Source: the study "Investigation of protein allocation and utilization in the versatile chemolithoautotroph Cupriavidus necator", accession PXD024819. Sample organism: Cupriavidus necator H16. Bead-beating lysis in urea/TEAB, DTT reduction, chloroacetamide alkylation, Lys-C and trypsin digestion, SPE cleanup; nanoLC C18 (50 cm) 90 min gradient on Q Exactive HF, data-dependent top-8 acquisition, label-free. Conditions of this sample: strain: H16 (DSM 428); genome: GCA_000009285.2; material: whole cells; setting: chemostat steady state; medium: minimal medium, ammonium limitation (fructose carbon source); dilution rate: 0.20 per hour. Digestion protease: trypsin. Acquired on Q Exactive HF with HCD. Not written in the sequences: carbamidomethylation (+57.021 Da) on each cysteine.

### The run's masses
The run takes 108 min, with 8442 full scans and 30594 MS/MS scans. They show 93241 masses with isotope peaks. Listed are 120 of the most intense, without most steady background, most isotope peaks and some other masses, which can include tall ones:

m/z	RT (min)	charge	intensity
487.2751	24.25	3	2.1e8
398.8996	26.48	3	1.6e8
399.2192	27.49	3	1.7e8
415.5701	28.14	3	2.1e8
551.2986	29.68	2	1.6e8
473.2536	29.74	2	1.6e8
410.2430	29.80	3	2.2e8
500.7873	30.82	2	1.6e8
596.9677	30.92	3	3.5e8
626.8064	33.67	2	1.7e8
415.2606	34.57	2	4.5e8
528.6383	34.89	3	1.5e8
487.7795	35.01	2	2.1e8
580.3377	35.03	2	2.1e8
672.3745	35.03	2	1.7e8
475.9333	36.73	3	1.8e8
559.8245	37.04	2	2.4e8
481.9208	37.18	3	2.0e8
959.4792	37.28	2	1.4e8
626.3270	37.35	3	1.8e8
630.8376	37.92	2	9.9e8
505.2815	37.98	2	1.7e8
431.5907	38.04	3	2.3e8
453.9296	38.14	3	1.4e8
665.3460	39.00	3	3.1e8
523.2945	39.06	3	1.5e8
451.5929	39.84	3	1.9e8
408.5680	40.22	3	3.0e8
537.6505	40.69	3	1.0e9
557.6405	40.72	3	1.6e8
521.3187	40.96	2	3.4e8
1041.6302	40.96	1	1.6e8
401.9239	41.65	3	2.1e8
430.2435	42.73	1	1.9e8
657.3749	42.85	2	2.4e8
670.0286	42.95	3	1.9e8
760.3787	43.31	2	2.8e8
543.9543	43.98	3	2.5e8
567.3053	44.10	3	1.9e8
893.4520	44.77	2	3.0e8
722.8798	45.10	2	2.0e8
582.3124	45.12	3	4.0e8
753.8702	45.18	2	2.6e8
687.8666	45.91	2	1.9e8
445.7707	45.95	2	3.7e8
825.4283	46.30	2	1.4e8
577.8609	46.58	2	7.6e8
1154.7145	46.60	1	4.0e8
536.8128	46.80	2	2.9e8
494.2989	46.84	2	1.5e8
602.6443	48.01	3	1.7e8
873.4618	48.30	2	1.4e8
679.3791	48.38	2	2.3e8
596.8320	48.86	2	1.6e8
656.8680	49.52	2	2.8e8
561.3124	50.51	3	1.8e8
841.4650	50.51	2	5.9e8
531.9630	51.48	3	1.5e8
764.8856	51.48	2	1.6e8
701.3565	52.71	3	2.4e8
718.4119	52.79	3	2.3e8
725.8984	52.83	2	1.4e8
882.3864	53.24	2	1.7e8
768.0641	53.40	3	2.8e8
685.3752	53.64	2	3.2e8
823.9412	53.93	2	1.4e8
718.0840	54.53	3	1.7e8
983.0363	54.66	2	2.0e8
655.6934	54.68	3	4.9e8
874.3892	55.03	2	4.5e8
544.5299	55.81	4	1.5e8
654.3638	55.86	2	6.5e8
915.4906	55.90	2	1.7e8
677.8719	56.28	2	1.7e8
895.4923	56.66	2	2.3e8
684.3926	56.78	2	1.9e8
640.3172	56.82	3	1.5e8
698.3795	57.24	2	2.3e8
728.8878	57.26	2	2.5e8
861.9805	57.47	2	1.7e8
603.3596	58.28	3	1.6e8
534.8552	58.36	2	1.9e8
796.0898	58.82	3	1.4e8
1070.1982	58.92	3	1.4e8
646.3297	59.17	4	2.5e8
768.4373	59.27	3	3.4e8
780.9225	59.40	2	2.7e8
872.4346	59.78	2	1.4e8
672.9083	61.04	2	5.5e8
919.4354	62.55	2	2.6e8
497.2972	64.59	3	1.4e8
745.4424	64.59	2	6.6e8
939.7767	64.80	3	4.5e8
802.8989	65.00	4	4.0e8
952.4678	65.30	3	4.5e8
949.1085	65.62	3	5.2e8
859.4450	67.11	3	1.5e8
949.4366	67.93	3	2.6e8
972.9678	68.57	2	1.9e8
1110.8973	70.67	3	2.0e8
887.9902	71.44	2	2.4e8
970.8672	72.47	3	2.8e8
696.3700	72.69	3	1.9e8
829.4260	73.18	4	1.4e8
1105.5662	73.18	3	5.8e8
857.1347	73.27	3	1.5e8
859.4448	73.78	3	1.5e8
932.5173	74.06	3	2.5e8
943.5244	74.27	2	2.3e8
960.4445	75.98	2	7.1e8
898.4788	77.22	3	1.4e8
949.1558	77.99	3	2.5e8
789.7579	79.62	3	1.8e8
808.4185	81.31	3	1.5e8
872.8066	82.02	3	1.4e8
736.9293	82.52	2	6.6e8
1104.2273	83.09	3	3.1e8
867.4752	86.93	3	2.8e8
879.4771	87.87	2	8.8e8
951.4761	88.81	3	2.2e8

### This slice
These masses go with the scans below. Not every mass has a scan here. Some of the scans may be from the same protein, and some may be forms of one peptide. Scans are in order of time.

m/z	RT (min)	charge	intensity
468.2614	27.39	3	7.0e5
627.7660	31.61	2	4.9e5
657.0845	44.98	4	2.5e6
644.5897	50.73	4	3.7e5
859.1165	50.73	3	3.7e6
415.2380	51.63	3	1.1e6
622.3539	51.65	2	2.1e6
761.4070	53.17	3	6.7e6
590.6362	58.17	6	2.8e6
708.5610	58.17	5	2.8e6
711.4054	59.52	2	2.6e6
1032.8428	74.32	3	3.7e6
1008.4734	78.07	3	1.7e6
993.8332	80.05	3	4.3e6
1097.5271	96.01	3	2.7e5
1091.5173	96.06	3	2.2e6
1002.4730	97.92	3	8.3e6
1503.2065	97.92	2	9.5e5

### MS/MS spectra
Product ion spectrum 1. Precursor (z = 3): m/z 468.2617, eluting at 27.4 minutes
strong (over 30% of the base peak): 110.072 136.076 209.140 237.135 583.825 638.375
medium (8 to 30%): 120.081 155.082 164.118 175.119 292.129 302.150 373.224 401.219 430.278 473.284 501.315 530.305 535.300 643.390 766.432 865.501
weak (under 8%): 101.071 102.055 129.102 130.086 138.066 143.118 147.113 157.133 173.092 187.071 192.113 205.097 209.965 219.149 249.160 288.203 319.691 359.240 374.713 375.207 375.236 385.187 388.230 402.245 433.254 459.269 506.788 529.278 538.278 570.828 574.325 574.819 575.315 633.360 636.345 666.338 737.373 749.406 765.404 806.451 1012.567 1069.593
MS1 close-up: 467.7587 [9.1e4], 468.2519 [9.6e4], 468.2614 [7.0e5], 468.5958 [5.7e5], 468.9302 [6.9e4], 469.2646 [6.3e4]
Leading candidate: HVPGFVQHAAALR
P(correct): 0.99
Protein: Glutathione-dependent peroxiredoxin (H16_A3267, Q0K6N0)
Peak labels: 175.12 is y1 | 288.20 is y2 | 359.24 is y3 | 430.28 is y4 | 501.32 is y5 | 638.38 is y6 | 319.69 is y6^2+ | 766.43 is y7 | 865.50 is y8 | 433.25 is y8^2+ | 1012.57 is y9 | 506.79 is y9^2+ | 1069.59 is y10 | 535.30 is y10^2+ | 583.83 is y11^2+ | 633.36 is y12^2+ | 237.14 is b2 | 538.28 is b5 | 765.40 is b7 | 749.41 is y7-NH3 | 375.21 is y7-NH3^2+ | 575.32 is y11-NH3^2+ | 209.14 is a2 | 155.08 is internal PG | 205.10 is internal GF | 302.15 is internal PGF | 401.22 is internal VPGF | 529.28 is internal PGFVQ | 666.34 is internal PGFVQH | 101.07 is imm(Q) | 110.07 is imm(H) | 120.08 is imm(F)
Probably mixed in: EGLYAQVR (2+), giving 187.07 is b2 | 402.25 is y3 | 473.28 is y4 | 636.35 is y5 | 806.45 is y7

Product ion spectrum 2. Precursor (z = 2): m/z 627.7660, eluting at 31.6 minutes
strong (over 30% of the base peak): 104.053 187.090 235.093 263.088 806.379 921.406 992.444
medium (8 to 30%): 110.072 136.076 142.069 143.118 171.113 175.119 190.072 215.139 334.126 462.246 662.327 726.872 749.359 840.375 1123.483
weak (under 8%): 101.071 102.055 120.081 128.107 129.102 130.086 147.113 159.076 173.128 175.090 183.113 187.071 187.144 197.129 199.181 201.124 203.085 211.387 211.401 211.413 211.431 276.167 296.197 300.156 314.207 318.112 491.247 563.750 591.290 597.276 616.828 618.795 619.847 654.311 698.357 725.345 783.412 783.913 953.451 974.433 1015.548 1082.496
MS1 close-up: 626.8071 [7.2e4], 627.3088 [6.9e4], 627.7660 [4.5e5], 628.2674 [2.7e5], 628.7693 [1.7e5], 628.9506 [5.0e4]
Leading candidate: MMADGSAEWTR
P(correct): 0.99
Protein: Glutathione-dependent peroxiredoxin (H16_A3267, Q0K6N0)
Peak labels: 175.12 is y1 | 276.17 is y2 | 462.25 is y3 | 591.29 is y4 | 662.33 is y5 | 749.36 is y6 | 806.38 is y7 | 921.41 is y8 | 992.44 is y9 | 1123.48 is y10 | 263.09 is b2 | 334.13 is b3 | 974.43 is y9-H2O | 235.09 is a2 | 159.08 is internal SA | 175.09 is internal MA-CO | 187.07 is internal AD | 203.09 is internal MA | 318.11 is internal MAD | 102.06 is imm(E) | 104.05 is imm(M)

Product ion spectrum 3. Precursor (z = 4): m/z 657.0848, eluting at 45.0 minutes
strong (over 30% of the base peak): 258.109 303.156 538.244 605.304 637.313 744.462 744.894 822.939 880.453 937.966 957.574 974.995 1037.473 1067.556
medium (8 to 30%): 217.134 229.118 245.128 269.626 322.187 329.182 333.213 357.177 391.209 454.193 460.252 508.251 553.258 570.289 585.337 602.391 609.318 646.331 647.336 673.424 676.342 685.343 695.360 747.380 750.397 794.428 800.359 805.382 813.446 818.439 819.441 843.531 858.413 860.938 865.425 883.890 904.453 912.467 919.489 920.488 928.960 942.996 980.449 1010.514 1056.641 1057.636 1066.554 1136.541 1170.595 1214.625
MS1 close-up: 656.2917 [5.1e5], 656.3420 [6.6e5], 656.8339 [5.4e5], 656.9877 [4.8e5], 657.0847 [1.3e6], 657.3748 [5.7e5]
Leading candidate: RYAM[Oxidation]VIDDGVVTRLDVEAPGEFR as its M+1 isotope
P(correct): 0.99
Protein: Glutathione-dependent peroxiredoxin (H16_A3267, Q0K6N0)
Peak labels: 322.19 is y2 | 508.25 is y4 | 605.30 is y5 | 303.16 is y5^2+ | 676.34 is y6 | 805.38 is y7 | 904.45 is y8 | 695.36 is y12^2+ | 744.89 is y13^2+ | 794.43 is y14^2+ | 822.94 is y15^2+ | 880.45 is y16^2+ | 937.97 is y17^2+ | 391.21 is b3 | 538.24 is b4 | 269.63 is b4^2+ | 637.31 is b5 | 750.40 is b6 | 865.43 is b7 | 980.45 is b8 | 1037.47 is b9 | 1136.54 is b10 | 860.94 is b15^2+ | 975.00 is b17^2+ | 1010.51 is b18^2+ | 928.96 is y17-H2O^2+ | 609.32 is a5 | 229.12 is internal ID

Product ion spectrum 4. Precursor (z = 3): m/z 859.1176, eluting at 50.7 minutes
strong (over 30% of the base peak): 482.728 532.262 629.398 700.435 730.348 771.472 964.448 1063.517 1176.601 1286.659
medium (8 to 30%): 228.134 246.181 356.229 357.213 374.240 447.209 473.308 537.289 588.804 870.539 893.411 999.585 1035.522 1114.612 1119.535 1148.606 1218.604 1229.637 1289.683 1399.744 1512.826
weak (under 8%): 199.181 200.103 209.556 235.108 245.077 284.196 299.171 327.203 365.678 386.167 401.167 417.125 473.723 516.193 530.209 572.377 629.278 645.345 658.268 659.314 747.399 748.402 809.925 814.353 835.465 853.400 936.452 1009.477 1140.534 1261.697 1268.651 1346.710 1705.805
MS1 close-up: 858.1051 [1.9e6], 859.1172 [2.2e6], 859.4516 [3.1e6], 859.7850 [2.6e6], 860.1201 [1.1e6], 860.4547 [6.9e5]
Leading candidate: RADTSGAAYAVIIGDDEVAAGVVQVK
P(correct): 0.99
Protein: Histidine--tRNA ligase (hisS, Q0K963)
Peak labels: 246.18 is y2 | 374.24 is y3 | 473.31 is y4 | 572.38 is y5 | 629.40 is y6 | 700.44 is y7 | 771.47 is y8 | 870.54 is y9 | 999.59 is y10 | 1114.61 is y11 | 1229.64 is y12 | 1286.66 is y13 | 1399.74 is y14 | 1512.83 is y15 | 659.31 is b7 | 730.35 is b8 | 365.68 is b8^2+ | 893.41 is b9 | 447.21 is b9^2+ | 964.45 is b10 | 482.73 is b10^2+ | 1063.52 is b11 | 532.26 is b11^2+ | 1176.60 is b12 | 588.80 is b12^2+ | 1289.68 is b13 | 645.35 is b13^2+ | 1346.71 is b14 | 1705.81 is b17 | 853.40 is b17^2+ | 356.23 is y3-H2O | 357.21 is y3-NH3 | 1268.65 is y13-H2O | 748.40 is y15-NH3^2+ | 473.72 is b10-H2O^2+ | 936.45 is a10 | 1035.52 is a11 | 1148.61 is a12 | 1261.70 is a13 | 228.13 is internal VQ | 235.11 is internal AY | 245.08 is internal DE | 284.20 is internal AVI | 299.17 is internal VAAG | 327.20 is internal VVQ | 401.17 is internal IGDD | 417.13 is internal GDDE
Probably mixed in: AAGADIVGMEDLAEQVK (2+), giving 200.10 is b3 | 386.17 is b5 | 1119.54 is y10 | 1218.60 is y11

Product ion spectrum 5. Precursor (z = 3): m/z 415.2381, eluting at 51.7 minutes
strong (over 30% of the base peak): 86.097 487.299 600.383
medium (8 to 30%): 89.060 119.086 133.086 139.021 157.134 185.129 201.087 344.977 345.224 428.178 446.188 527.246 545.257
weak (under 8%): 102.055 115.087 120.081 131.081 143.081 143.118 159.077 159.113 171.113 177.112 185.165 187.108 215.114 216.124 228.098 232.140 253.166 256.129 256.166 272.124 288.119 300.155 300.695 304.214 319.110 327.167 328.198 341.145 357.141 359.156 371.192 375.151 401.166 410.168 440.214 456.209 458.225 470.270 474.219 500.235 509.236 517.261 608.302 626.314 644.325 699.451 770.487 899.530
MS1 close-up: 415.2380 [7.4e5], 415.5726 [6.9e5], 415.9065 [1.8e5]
Leading candidate: VSSAEAVLAALRG
P(correct): 0.99
Protein: Glutathione-dependent peroxiredoxin (H16_A3267, Q0K6N0)
Peak labels: 232.14 is y2 | 345.22 is y3 | 487.30 is y5 | 600.38 is y6 | 300.70 is y6^2+ | 699.45 is y7 | 770.49 is y8 | 899.53 is y9 | 187.11 is b2 | 474.22 is b5 | 545.26 is b6 | 644.33 is b7 | 215.11 is y2-NH3 | 328.20 is y3-NH3 | 470.27 is y5-NH3 | 256.13 is b3-H2O | 327.17 is b4-H2O | 456.21 is b5-H2O | 527.25 is b6-H2O | 626.31 is b7-H2O | 159.11 is a2 | 517.26 is a6 | 115.09 is internal AA-CO | 131.08 is internal SA-CO | 143.08 is internal AA | 143.12 is internal AV-CO | 157.13 is internal LA-CO | 159.08 is internal SA | 171.11 is internal AV | 185.13 is internal LA | 201.09 is internal AE | 256.17 is internal LAA | 272.12 is internal AEA | 288.12 is internal SAE | 300.16 is internal EAV | 359.16 is internal SAEA | 371.19 is internal AEAV | 375.15 is internal SSAE | 86.10 is imm(L/I) | 102.06 is imm(E)

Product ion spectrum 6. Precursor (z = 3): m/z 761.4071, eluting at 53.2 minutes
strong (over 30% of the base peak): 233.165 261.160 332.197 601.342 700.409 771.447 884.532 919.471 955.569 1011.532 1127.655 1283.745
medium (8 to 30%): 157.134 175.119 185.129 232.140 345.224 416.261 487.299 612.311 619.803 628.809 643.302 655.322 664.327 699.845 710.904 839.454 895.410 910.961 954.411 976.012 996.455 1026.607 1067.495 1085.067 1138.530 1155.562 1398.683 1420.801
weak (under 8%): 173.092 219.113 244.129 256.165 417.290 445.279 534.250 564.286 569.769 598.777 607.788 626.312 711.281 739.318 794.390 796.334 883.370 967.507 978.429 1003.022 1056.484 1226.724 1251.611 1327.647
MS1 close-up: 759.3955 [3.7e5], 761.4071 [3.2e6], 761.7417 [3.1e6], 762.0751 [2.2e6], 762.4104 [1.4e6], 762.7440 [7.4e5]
Leading candidate: LFALCGEAHGVTAALAVNAALGR
P(correct): 0.99
Protein: Hydrogenase expression/formation protein HoxV (hoxV, P31914)
Peak labels: 175.12 is y1 | 232.14 is y2 | 345.22 is y3 | 416.26 is y4 | 487.30 is y5 | 601.34 is y6 | 700.41 is y7 | 771.45 is y8 | 884.53 is y9 | 955.57 is y10 | 1026.61 is y11 | 1127.66 is y12 | 1226.72 is y13 | 1283.75 is y14 | 1420.80 is y15 | 710.90 is y15^2+ | 839.45 is y18^2+ | 919.47 is y19^2+ | 976.01 is y20^2+ | 1011.53 is y21^2+ | 1085.07 is y22^2+ | 261.16 is b2 | 332.20 is b3 | 445.28 is b4 | 1056.48 is b10 | 1155.56 is b11 | 628.81 is b12^2+ | 1327.65 is b13 | 664.33 is b13^2+ | 1398.68 is b14 | 699.85 is b14^2+ | 910.96 is y19-NH3^2+ | 967.51 is y20-NH3^2+ | 1003.02 is y21-NH3^2+ | 619.80 is b12-H2O^2+ | 655.32 is b13-H2O^2+ | 233.17 is a2 | 157.13 is internal AL-CO | 173.09 is internal TA | 185.13 is internal AL | 219.11 is internal FA | 244.13 is internal TAA | 256.17 is internal AAL

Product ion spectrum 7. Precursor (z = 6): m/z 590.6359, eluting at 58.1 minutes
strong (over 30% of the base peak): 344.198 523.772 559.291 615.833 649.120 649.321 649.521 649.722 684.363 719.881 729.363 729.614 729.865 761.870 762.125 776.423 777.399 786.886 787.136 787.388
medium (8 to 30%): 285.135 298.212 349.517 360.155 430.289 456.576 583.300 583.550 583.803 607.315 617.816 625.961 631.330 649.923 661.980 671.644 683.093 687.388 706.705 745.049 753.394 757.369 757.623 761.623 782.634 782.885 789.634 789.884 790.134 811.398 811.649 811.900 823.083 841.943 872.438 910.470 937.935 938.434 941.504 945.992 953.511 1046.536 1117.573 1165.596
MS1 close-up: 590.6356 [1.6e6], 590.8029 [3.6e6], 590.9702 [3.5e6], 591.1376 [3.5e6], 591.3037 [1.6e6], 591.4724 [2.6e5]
Leading candidate: IIAPTEWNFHPDGAVAHMLAHLAPFDAADVRR
P(correct): 0.99
Protein: Hydrogenase expression/formation protein HoxV (hoxV, P31914)
Peak labels: 430.29 is y3 | 687.39 is y6 | 344.20 is y6^2+ | 1046.54 is y9 | 523.77 is y9^2+ | 349.52 is y9^3+ | 1117.57 is y10 | 559.29 is y10^2+ | 615.83 is y11^2+ | 684.36 is y12^2+ | 456.58 is y12^3+ | 719.88 is y13^2+ | 776.42 is y14^2+ | 841.94 is y15^2+ | 910.47 is y16^2+ | 607.32 is y16^3+ | 945.99 is y17^2+ | 706.71 is y20^3+ | 745.05 is y21^3+ | 1165.60 is y22^2+ | 777.40 is y22^3+ | 823.08 is y23^3+ | 298.21 is b3 | 285.14 is internal FH | 360.16 is internal PFD

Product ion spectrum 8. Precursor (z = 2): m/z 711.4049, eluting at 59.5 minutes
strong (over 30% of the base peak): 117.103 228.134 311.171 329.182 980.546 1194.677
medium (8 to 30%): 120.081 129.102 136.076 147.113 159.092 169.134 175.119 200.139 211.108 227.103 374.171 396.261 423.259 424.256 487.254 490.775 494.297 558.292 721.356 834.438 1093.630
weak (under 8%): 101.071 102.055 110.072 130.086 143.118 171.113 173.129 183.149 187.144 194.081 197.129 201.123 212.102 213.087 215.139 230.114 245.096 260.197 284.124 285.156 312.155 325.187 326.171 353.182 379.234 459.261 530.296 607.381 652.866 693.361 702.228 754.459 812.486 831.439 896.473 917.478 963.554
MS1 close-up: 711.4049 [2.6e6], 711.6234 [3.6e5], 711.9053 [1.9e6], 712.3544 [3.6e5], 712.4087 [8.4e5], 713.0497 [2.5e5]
Leading candidate: VQTLPEFIAYLK
P(correct): 0.99
Protein: Probable extra-cytoplasmic solute receptor (H16_A1646, Q0KB43)
Peak labels: 147.11 is y1 | 260.20 is y2 | 423.26 is y3 | 494.30 is y4 | 607.38 is y5 | 980.55 is y8 | 490.78 is y8^2+ | 1093.63 is y9 | 1194.68 is y10 | 228.13 is b2 | 329.18 is b3 | 129.10 is y1-H2O | 130.09 is y1-NH3 | 652.87 is y11-H2O^2+ | 211.11 is b2-NH3 | 311.17 is b3-H2O | 312.16 is b3-NH3 | 424.26 is b4-H2O | 200.14 is a2 | 187.14 is internal TL-CO | 197.13 is internal TL-H2O | 212.10 is internal QT-H2O | 215.14 is internal TL | 227.10 is internal PE | 230.11 is internal QT | 374.17 is internal PEF | 487.25 is internal LPEF | 558.29 is internal PEFIA | 721.36 is internal PEFIAY | 101.07 is imm(Q) | 102.06 is imm(E) | 120.08 is imm(F) | 136.08 is imm(Y)

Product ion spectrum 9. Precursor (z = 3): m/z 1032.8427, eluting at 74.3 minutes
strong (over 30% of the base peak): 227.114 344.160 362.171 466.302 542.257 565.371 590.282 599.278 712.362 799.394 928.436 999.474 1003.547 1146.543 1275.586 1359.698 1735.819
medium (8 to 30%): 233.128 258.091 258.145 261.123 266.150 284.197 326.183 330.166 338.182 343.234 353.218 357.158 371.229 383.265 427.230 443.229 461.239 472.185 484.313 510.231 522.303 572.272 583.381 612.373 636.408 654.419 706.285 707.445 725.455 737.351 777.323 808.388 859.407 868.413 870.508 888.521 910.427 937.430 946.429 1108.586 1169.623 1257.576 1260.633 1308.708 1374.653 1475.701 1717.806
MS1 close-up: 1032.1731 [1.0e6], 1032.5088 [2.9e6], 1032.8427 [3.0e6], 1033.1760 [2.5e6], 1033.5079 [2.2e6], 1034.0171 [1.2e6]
Leading candidate: SIGILVAAYDPCVPYTVEFAESLGDTVHA as its M+2 isotope
P(correct): 0.99
Protein: Hydrogenase expression/formation protein HoxV (hoxV, P31914)
Peak labels: 227.11 is y2 | 326.18 is y3 | 427.23 is y4 | 542.26 is y5 | 599.28 is y6 | 712.36 is y7 | 799.39 is y8 | 928.44 is y9 | 999.47 is y10 | 1146.54 is y11 | 1275.59 is y12 | 1374.65 is y13 | 1475.70 is y14 | 1735.82 is y16 | 868.41 is y16^2+ | 258.15 is b3 | 371.23 is b4 | 484.31 is b5 | 583.38 is b6 | 654.42 is b7 | 725.46 is b8 | 888.52 is b9 | 1003.55 is b10 | 1260.63 is b12 | 1359.70 is b13 | 910.43 is y9-H2O | 1257.58 is y12-H2O | 1717.81 is y16-H2O | 859.41 is y16-H2O^2+ | 353.22 is b4-H2O | 466.30 is b5-H2O | 565.37 is b6-H2O | 636.41 is b7-H2O | 707.45 is b8-H2O | 870.51 is b9-H2O | 343.23 is a4 | 233.13 is internal PY-CO | 258.09 is internal PC | 261.12 is internal PY | 284.20 is internal IGI | 330.17 is internal TVE | 338.18 is internal TVH | 344.16 is internal PYT-H2O | 357.16 is internal PCV | 362.17 is internal PYT | 383.27 is internal GILV | 461.24 is internal VPYT | 472.19 is internal DPCV | 590.28 is internal PYTVE | 737.35 is internal PYTVEF

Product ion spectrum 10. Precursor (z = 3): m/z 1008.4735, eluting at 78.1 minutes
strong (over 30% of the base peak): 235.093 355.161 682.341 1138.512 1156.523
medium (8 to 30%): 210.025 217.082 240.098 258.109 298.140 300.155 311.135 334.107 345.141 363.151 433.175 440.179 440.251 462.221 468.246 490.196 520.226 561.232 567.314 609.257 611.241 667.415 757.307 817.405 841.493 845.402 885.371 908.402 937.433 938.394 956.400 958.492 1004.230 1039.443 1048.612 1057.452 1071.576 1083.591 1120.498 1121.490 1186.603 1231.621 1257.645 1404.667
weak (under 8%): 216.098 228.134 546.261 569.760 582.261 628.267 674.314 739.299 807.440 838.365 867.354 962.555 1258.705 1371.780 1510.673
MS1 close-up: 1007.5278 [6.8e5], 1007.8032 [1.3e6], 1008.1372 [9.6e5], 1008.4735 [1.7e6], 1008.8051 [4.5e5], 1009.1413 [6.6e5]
Leading candidate: EQAEGGGQQATVPAEGLVDYLIDAM[Oxidation]VGASE as its M+2 isotope
P(correct): 0.90
Protein: Histidine--tRNA ligase (hisS, Q0K963)
Peak labels: 235.09 is y2 | 363.15 is y4 | 462.22 is y5 | 609.26 is y6 | 908.40 is y9 | 258.11 is b2 | 757.31 is b8 | 885.37 is b9 | 956.40 is b10 | 1057.45 is b11 | 1156.52 is b12 | 1510.67 is b16 | 217.08 is y2-H2O | 345.14 is y4-H2O | 240.10 is b2-H2O | 311.14 is b3-H2O | 440.18 is b4-H2O | 611.24 is b7-H2O | 739.30 is b8-H2O | 867.35 is b9-H2O | 938.39 is b10-H2O | 1039.44 is b11-H2O | 1138.51 is b12-H2O | 216.10 is internal GAS | 228.13 is internal VGA | 298.14 is internal PAE | 300.16 is internal EGL | 334.11 is internal DAM[Oxidation] | 355.16 is internal PAEG | 433.18 is internal DAM[Oxidation]V | 468.25 is internal PAEGL | 567.31 is internal PAEGLV

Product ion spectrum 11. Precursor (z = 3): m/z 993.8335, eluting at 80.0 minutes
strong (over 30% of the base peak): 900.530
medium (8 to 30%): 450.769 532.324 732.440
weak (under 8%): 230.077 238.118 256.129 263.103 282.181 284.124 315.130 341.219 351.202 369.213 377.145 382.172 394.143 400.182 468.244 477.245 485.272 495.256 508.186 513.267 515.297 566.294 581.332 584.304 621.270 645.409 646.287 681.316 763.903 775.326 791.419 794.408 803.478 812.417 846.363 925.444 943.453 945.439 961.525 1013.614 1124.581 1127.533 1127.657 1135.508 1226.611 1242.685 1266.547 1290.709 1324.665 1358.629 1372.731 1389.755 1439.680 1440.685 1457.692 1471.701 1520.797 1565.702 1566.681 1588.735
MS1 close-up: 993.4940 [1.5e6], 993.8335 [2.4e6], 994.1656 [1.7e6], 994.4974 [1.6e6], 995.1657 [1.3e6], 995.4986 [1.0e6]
Leading candidate: GSSPAIADLMGGSVDVMFDNLPASLPFIR as its M+2 isotope
P(correct): 0.99
Protein: Probable extra-cytoplasmic solute receptor (H16_A1646, Q0KB43)
Peak labels: 532.32 is y4 | 645.41 is y5 | 732.44 is y6 | 803.48 is y7 | 900.53 is y8 | 450.77 is y8^2+ | 1013.61 is y9 | 1127.66 is y10 | 1242.69 is y11 | 1389.76 is y12 | 1520.80 is y13 | 400.18 is b5 | 513.27 is b6 | 584.30 is b7 | 812.42 is b9 | 943.45 is b10 | 1358.63 is b15 | 1457.69 is b16 | 1588.74 is b17 | 515.30 is y4-NH3 | 1372.73 is y12-NH3 | 382.17 is b5-H2O | 495.26 is b6-H2O | 566.29 is b7-H2O | 681.32 is b8-H2O | 794.41 is b9-H2O | 925.44 is b10-H2O | 1439.68 is b16-H2O | 485.27 is a6 | 230.08 is internal DN | 238.12 is internal SPA-H2O | 256.13 is internal SPA | 263.10 is internal FD | 282.18 is internal PAI | 369.21 is internal SPAI | 377.15 is internal FDN | 394.14 is internal MFD | 468.24 is internal PAIAD | 508.19 is internal MFDN | 581.33 is internal PAIADL | 1440.69 is b16-H2O 13C

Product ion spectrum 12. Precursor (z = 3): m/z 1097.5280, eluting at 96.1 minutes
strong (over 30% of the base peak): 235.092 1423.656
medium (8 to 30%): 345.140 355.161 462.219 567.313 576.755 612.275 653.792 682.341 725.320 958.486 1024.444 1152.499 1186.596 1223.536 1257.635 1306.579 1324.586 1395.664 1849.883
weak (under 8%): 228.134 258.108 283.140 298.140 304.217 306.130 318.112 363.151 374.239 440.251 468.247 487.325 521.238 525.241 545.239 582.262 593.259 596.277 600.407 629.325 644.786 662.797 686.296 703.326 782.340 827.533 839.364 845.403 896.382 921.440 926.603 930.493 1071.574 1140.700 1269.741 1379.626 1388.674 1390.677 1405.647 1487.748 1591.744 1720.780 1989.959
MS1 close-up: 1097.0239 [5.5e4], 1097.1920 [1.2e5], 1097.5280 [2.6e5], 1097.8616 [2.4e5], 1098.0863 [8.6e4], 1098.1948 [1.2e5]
Leading candidate: QREQAEGGGQQATVPAEGLVDYLIDAMVGASE as its M+1 isotope
P(correct): 0.60
Protein: Histidine--tRNA ligase (hisS, Q0K963), if the peptide is right
Peak labels: 235.09 is y2 | 306.13 is y3 | 363.15 is y4 | 462.22 is y5 | 593.26 is y6 | 1849.88 is y18 | 521.24 is b10^2+ | 345.14 is y4-H2O | 525.24 is b4-NH3 | 596.28 is b5-NH3 | 725.32 is b6-NH3 | 782.34 is b7-NH3 | 839.36 is b8-NH3 | 896.38 is b9-NH3 | 1024.44 is b10-NH3 | 1152.50 is b11-NH3 | 576.76 is b11-NH3^2+ | 1223.54 is b12-NH3 | 612.28 is b12-NH3^2+ | 1324.59 is b13-NH3 | 662.80 is b13-NH3^2+ | 1423.66 is b14-NH3 | 1591.74 is b16-NH3 | 1720.78 is b17-NH3 | 1989.96 is b20-NH3 | 228.13 is internal VGA | 258.11 is internal EQ | 298.14 is internal PAE | 318.11 is internal DAM | 355.16 is internal PAEG | 468.25 is internal PAEGL | 567.31 is internal PAEGLV

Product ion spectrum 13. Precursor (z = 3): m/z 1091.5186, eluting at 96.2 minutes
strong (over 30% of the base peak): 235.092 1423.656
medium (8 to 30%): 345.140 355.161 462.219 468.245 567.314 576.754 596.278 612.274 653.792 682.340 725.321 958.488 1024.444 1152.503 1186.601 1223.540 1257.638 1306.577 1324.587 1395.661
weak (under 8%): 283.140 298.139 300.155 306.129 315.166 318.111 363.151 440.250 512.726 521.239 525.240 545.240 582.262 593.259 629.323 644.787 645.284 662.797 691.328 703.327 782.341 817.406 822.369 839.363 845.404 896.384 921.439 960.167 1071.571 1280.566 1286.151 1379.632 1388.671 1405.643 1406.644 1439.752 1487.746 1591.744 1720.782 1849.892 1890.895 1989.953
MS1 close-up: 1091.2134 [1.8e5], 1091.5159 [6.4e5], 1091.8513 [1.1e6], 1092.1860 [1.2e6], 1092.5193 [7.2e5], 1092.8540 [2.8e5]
Leading candidate: [Gln->pyro-Glu]-QREQAEGGGQQATVPAEGLVDYLIDAMVGASE
P(correct): 0.99
Protein: Histidine--tRNA ligase (hisS, Q0K963)
Peak labels: 235.09 is y2 | 306.13 is y3 | 363.15 is y4 | 462.22 is y5 | 593.26 is y6 | 1849.89 is y18 | 525.24 is b4 | 596.28 is b5 | 725.32 is b6 | 782.34 is b7 | 839.36 is b8 | 896.38 is b9 | 1024.44 is b10 | 512.73 is b10^2+ | 1152.50 is b11 | 576.75 is b11^2+ | 1223.54 is b12 | 612.27 is b12^2+ | 1324.59 is b13 | 662.80 is b13^2+ | 1423.66 is b14 | 1591.74 is b16 | 1720.78 is b17 | 1890.90 is b19 | 1989.95 is b20 | 345.14 is y4-H2O | 1306.58 is b13-H2O | 653.79 is b13-H2O^2+ | 1405.64 is b14-H2O | 703.33 is b14-H2O^2+ | 1395.66 is a14 | 298.14 is internal PAE | 300.16 is internal EGL | 315.17 is internal VGAS | 318.11 is internal DAM | 355.16 is internal PAEG | 468.25 is internal PAEGL | 567.31 is internal PAEGLV | 1406.64 is b14-H2O 13C

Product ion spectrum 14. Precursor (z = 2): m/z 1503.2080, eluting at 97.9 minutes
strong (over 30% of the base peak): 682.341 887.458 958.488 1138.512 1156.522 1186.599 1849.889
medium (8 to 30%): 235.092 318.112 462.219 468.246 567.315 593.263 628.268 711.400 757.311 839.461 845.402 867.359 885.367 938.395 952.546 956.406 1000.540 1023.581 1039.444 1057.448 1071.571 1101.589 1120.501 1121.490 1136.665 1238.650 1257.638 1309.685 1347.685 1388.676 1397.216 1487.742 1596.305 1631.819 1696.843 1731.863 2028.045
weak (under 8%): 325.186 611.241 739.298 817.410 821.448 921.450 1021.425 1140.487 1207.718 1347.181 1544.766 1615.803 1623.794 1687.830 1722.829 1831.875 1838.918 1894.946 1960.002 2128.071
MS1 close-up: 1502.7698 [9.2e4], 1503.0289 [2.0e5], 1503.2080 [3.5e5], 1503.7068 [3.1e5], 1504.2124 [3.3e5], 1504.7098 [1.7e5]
Compared with scan 13, the neutral mass is about 267.13 Da lighter. The peaks in common include scan 13's y2, y5, y6 and y18. Moved by the same mass: that scan's b10 to 757.31 (b8 here), b11 to 885.37 (b9 here), b12 to 956.41 (b10 here), b13 to 1057.45 (b11 here), b14 to 1156.52 (b12 here).
Leading candidate: EQAEGGGQQATVPAEGLVDYLIDAMVGASE
P(correct): 0.90
Protein: Histidine--tRNA ligase (hisS, Q0K963)
Peak labels: 235.09 is y2 | 462.22 is y5 | 593.26 is y6 | 1849.89 is y18 | 757.31 is b8 | 885.37 is b9 | 956.41 is b10 | 1057.45 is b11 | 1156.52 is b12 | 1722.83 is b18 | 1831.88 is y18-H2O | 611.24 is b7-H2O | 739.30 is b8-H2O | 867.36 is b9-H2O | 938.40 is b10-H2O | 1039.44 is b11-H2O | 1138.51 is b12-H2O | 318.11 is internal DAM | 468.25 is internal PAEGL | 567.32 is internal PAEGLV

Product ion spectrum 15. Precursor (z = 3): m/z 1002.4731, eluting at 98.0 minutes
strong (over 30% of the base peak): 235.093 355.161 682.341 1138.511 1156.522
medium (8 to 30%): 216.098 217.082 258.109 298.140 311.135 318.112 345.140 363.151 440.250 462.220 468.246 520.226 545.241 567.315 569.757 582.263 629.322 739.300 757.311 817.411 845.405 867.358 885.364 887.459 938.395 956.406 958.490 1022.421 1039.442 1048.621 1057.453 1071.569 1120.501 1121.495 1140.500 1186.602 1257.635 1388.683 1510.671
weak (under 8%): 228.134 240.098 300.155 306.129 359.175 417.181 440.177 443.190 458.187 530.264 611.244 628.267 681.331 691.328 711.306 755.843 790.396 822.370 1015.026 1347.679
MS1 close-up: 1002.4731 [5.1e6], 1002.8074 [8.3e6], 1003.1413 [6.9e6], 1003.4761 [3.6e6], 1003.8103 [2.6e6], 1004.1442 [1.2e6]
Same neutral mass as scan 14, at another charge and at about the same time. Shared peaks include that scan's b8, b9, b10, b11, b12, y2 and y5.
Leading candidate: EQAEGGGQQATVPAEGLVDYLIDAMVGASE
P(correct): 0.90
Protein: Histidine--tRNA ligase (hisS, Q0K963)
Peak labels: 235.09 is y2 | 306.13 is y3 | 363.15 is y4 | 462.22 is y5 | 258.11 is b2 | 458.19 is b4 | 757.31 is b8 | 885.36 is b9 | 956.41 is b10 | 1057.45 is b11 | 1156.52 is b12 | 1510.67 is b16 | 217.08 is y2-H2O | 345.14 is y4-H2O | 240.10 is b2-H2O | 311.14 is b3-H2O | 440.18 is b4-H2O | 611.24 is b7-H2O | 739.30 is b8-H2O | 867.36 is b9-H2O | 938.40 is b10-H2O | 1039.44 is b11-H2O | 1138.51 is b12-H2O | 216.10 is internal GAS | 228.13 is internal VGA | 298.14 is internal PAE | 300.16 is internal EGL | 318.11 is internal DAM | 355.16 is internal PAEG | 359.18 is internal AMVG | 417.18 is internal DAMV | 468.25 is internal PAEGL | 567.32 is internal PAEGLV

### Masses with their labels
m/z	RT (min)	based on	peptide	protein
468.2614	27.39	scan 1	HVPGFVQHAAALR	Glutathione-dependent peroxiredoxin (Q0K6N0)
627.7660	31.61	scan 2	MMADGSAEWTR	Glutathione-dependent peroxiredoxin (Q0K6N0)
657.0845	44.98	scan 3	RYAM[Oxidation]VIDDGVVTRLDVEAPGEFR as its M+1 isotope	Glutathione-dependent peroxiredoxin (Q0K6N0)
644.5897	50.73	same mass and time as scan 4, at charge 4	RADTSGAAYAVIIGDDEVAAGVVQVK	hisS
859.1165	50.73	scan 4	RADTSGAAYAVIIGDDEVAAGVVQVK	hisS
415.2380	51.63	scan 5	VSSAEAVLAALRG	Glutathione-dependent peroxiredoxin (Q0K6N0)
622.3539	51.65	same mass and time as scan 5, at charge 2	VSSAEAVLAALRG	Glutathione-dependent peroxiredoxin (Q0K6N0)
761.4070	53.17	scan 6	LFALCGEAHGVTAALAVNAALGR	hoxV
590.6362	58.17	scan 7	IIAPTEWNFHPDGAVAHMLAHLAPFDAADVRR	hoxV
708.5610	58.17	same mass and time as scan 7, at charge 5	IIAPTEWNFHPDGAVAHMLAHLAPFDAADVRR	hoxV
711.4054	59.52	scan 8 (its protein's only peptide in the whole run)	VQTLPEFIAYLK	Probable extra-cytoplasmic solute receptor (Q0KB43) (rests on one peptide)
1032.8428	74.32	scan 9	SIGILVAAYDPCVPYTVEFAESLGDTVHA as its M+2 isotope	hoxV
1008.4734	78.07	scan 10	EQAEGGGQQATVPAEGLVDYLIDAM[Oxidation]VGASE as its M+2 isotope	hisS
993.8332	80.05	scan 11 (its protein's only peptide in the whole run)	GSSPAIADLMGGSVDVMFDNLPASLPFIR as its M+2 isotope	Probable extra-cytoplasmic solute receptor (Q0KB43) (rests on one peptide)
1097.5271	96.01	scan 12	QREQAEGGGQQATVPAEGLVDYLIDAMVGASE as its M+1 isotope (uncertain)	hisS, if the peptide is right
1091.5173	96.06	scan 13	[Gln->pyro-Glu]-QREQAEGGGQQATVPAEGLVDYLIDAMVGASE	hisS
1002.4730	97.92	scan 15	EQAEGGGQQATVPAEGLVDYLIDAMVGASE	hisS
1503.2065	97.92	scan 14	EQAEGGGQQATVPAEGLVDYLIDAMVGASE	hisS

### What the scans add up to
- Scans 1, 2, 3 and 5: 4 peptides of Glutathione-dependent peroxiredoxin (H16_A3267, Q0K6N0). These scans cover residues 59-71, 104-114 and 133-168 of its 168 residues.
- Scans 4, 10, 13, 14 and 15: 3 peptides of Histidine--tRNA ligase (hisS, Q0K963). These scans cover residues 396-421 and 425-456 of its 456 residues. Scan 12 may belong here too.
- Scans 6, 7 and 9: 3 peptides of Hydrogenase expression/formation protein HoxV (hoxV, P31914). These scans cover residues 48-70 and 323-383 of its 383 residues.
- Scans 8 and 11: 2 peptides of Probable extra-cytoplasmic solute receptor (H16_A1646, Q0KB43). These scans cover residues 142-153 and 192-220 of its 330 residues.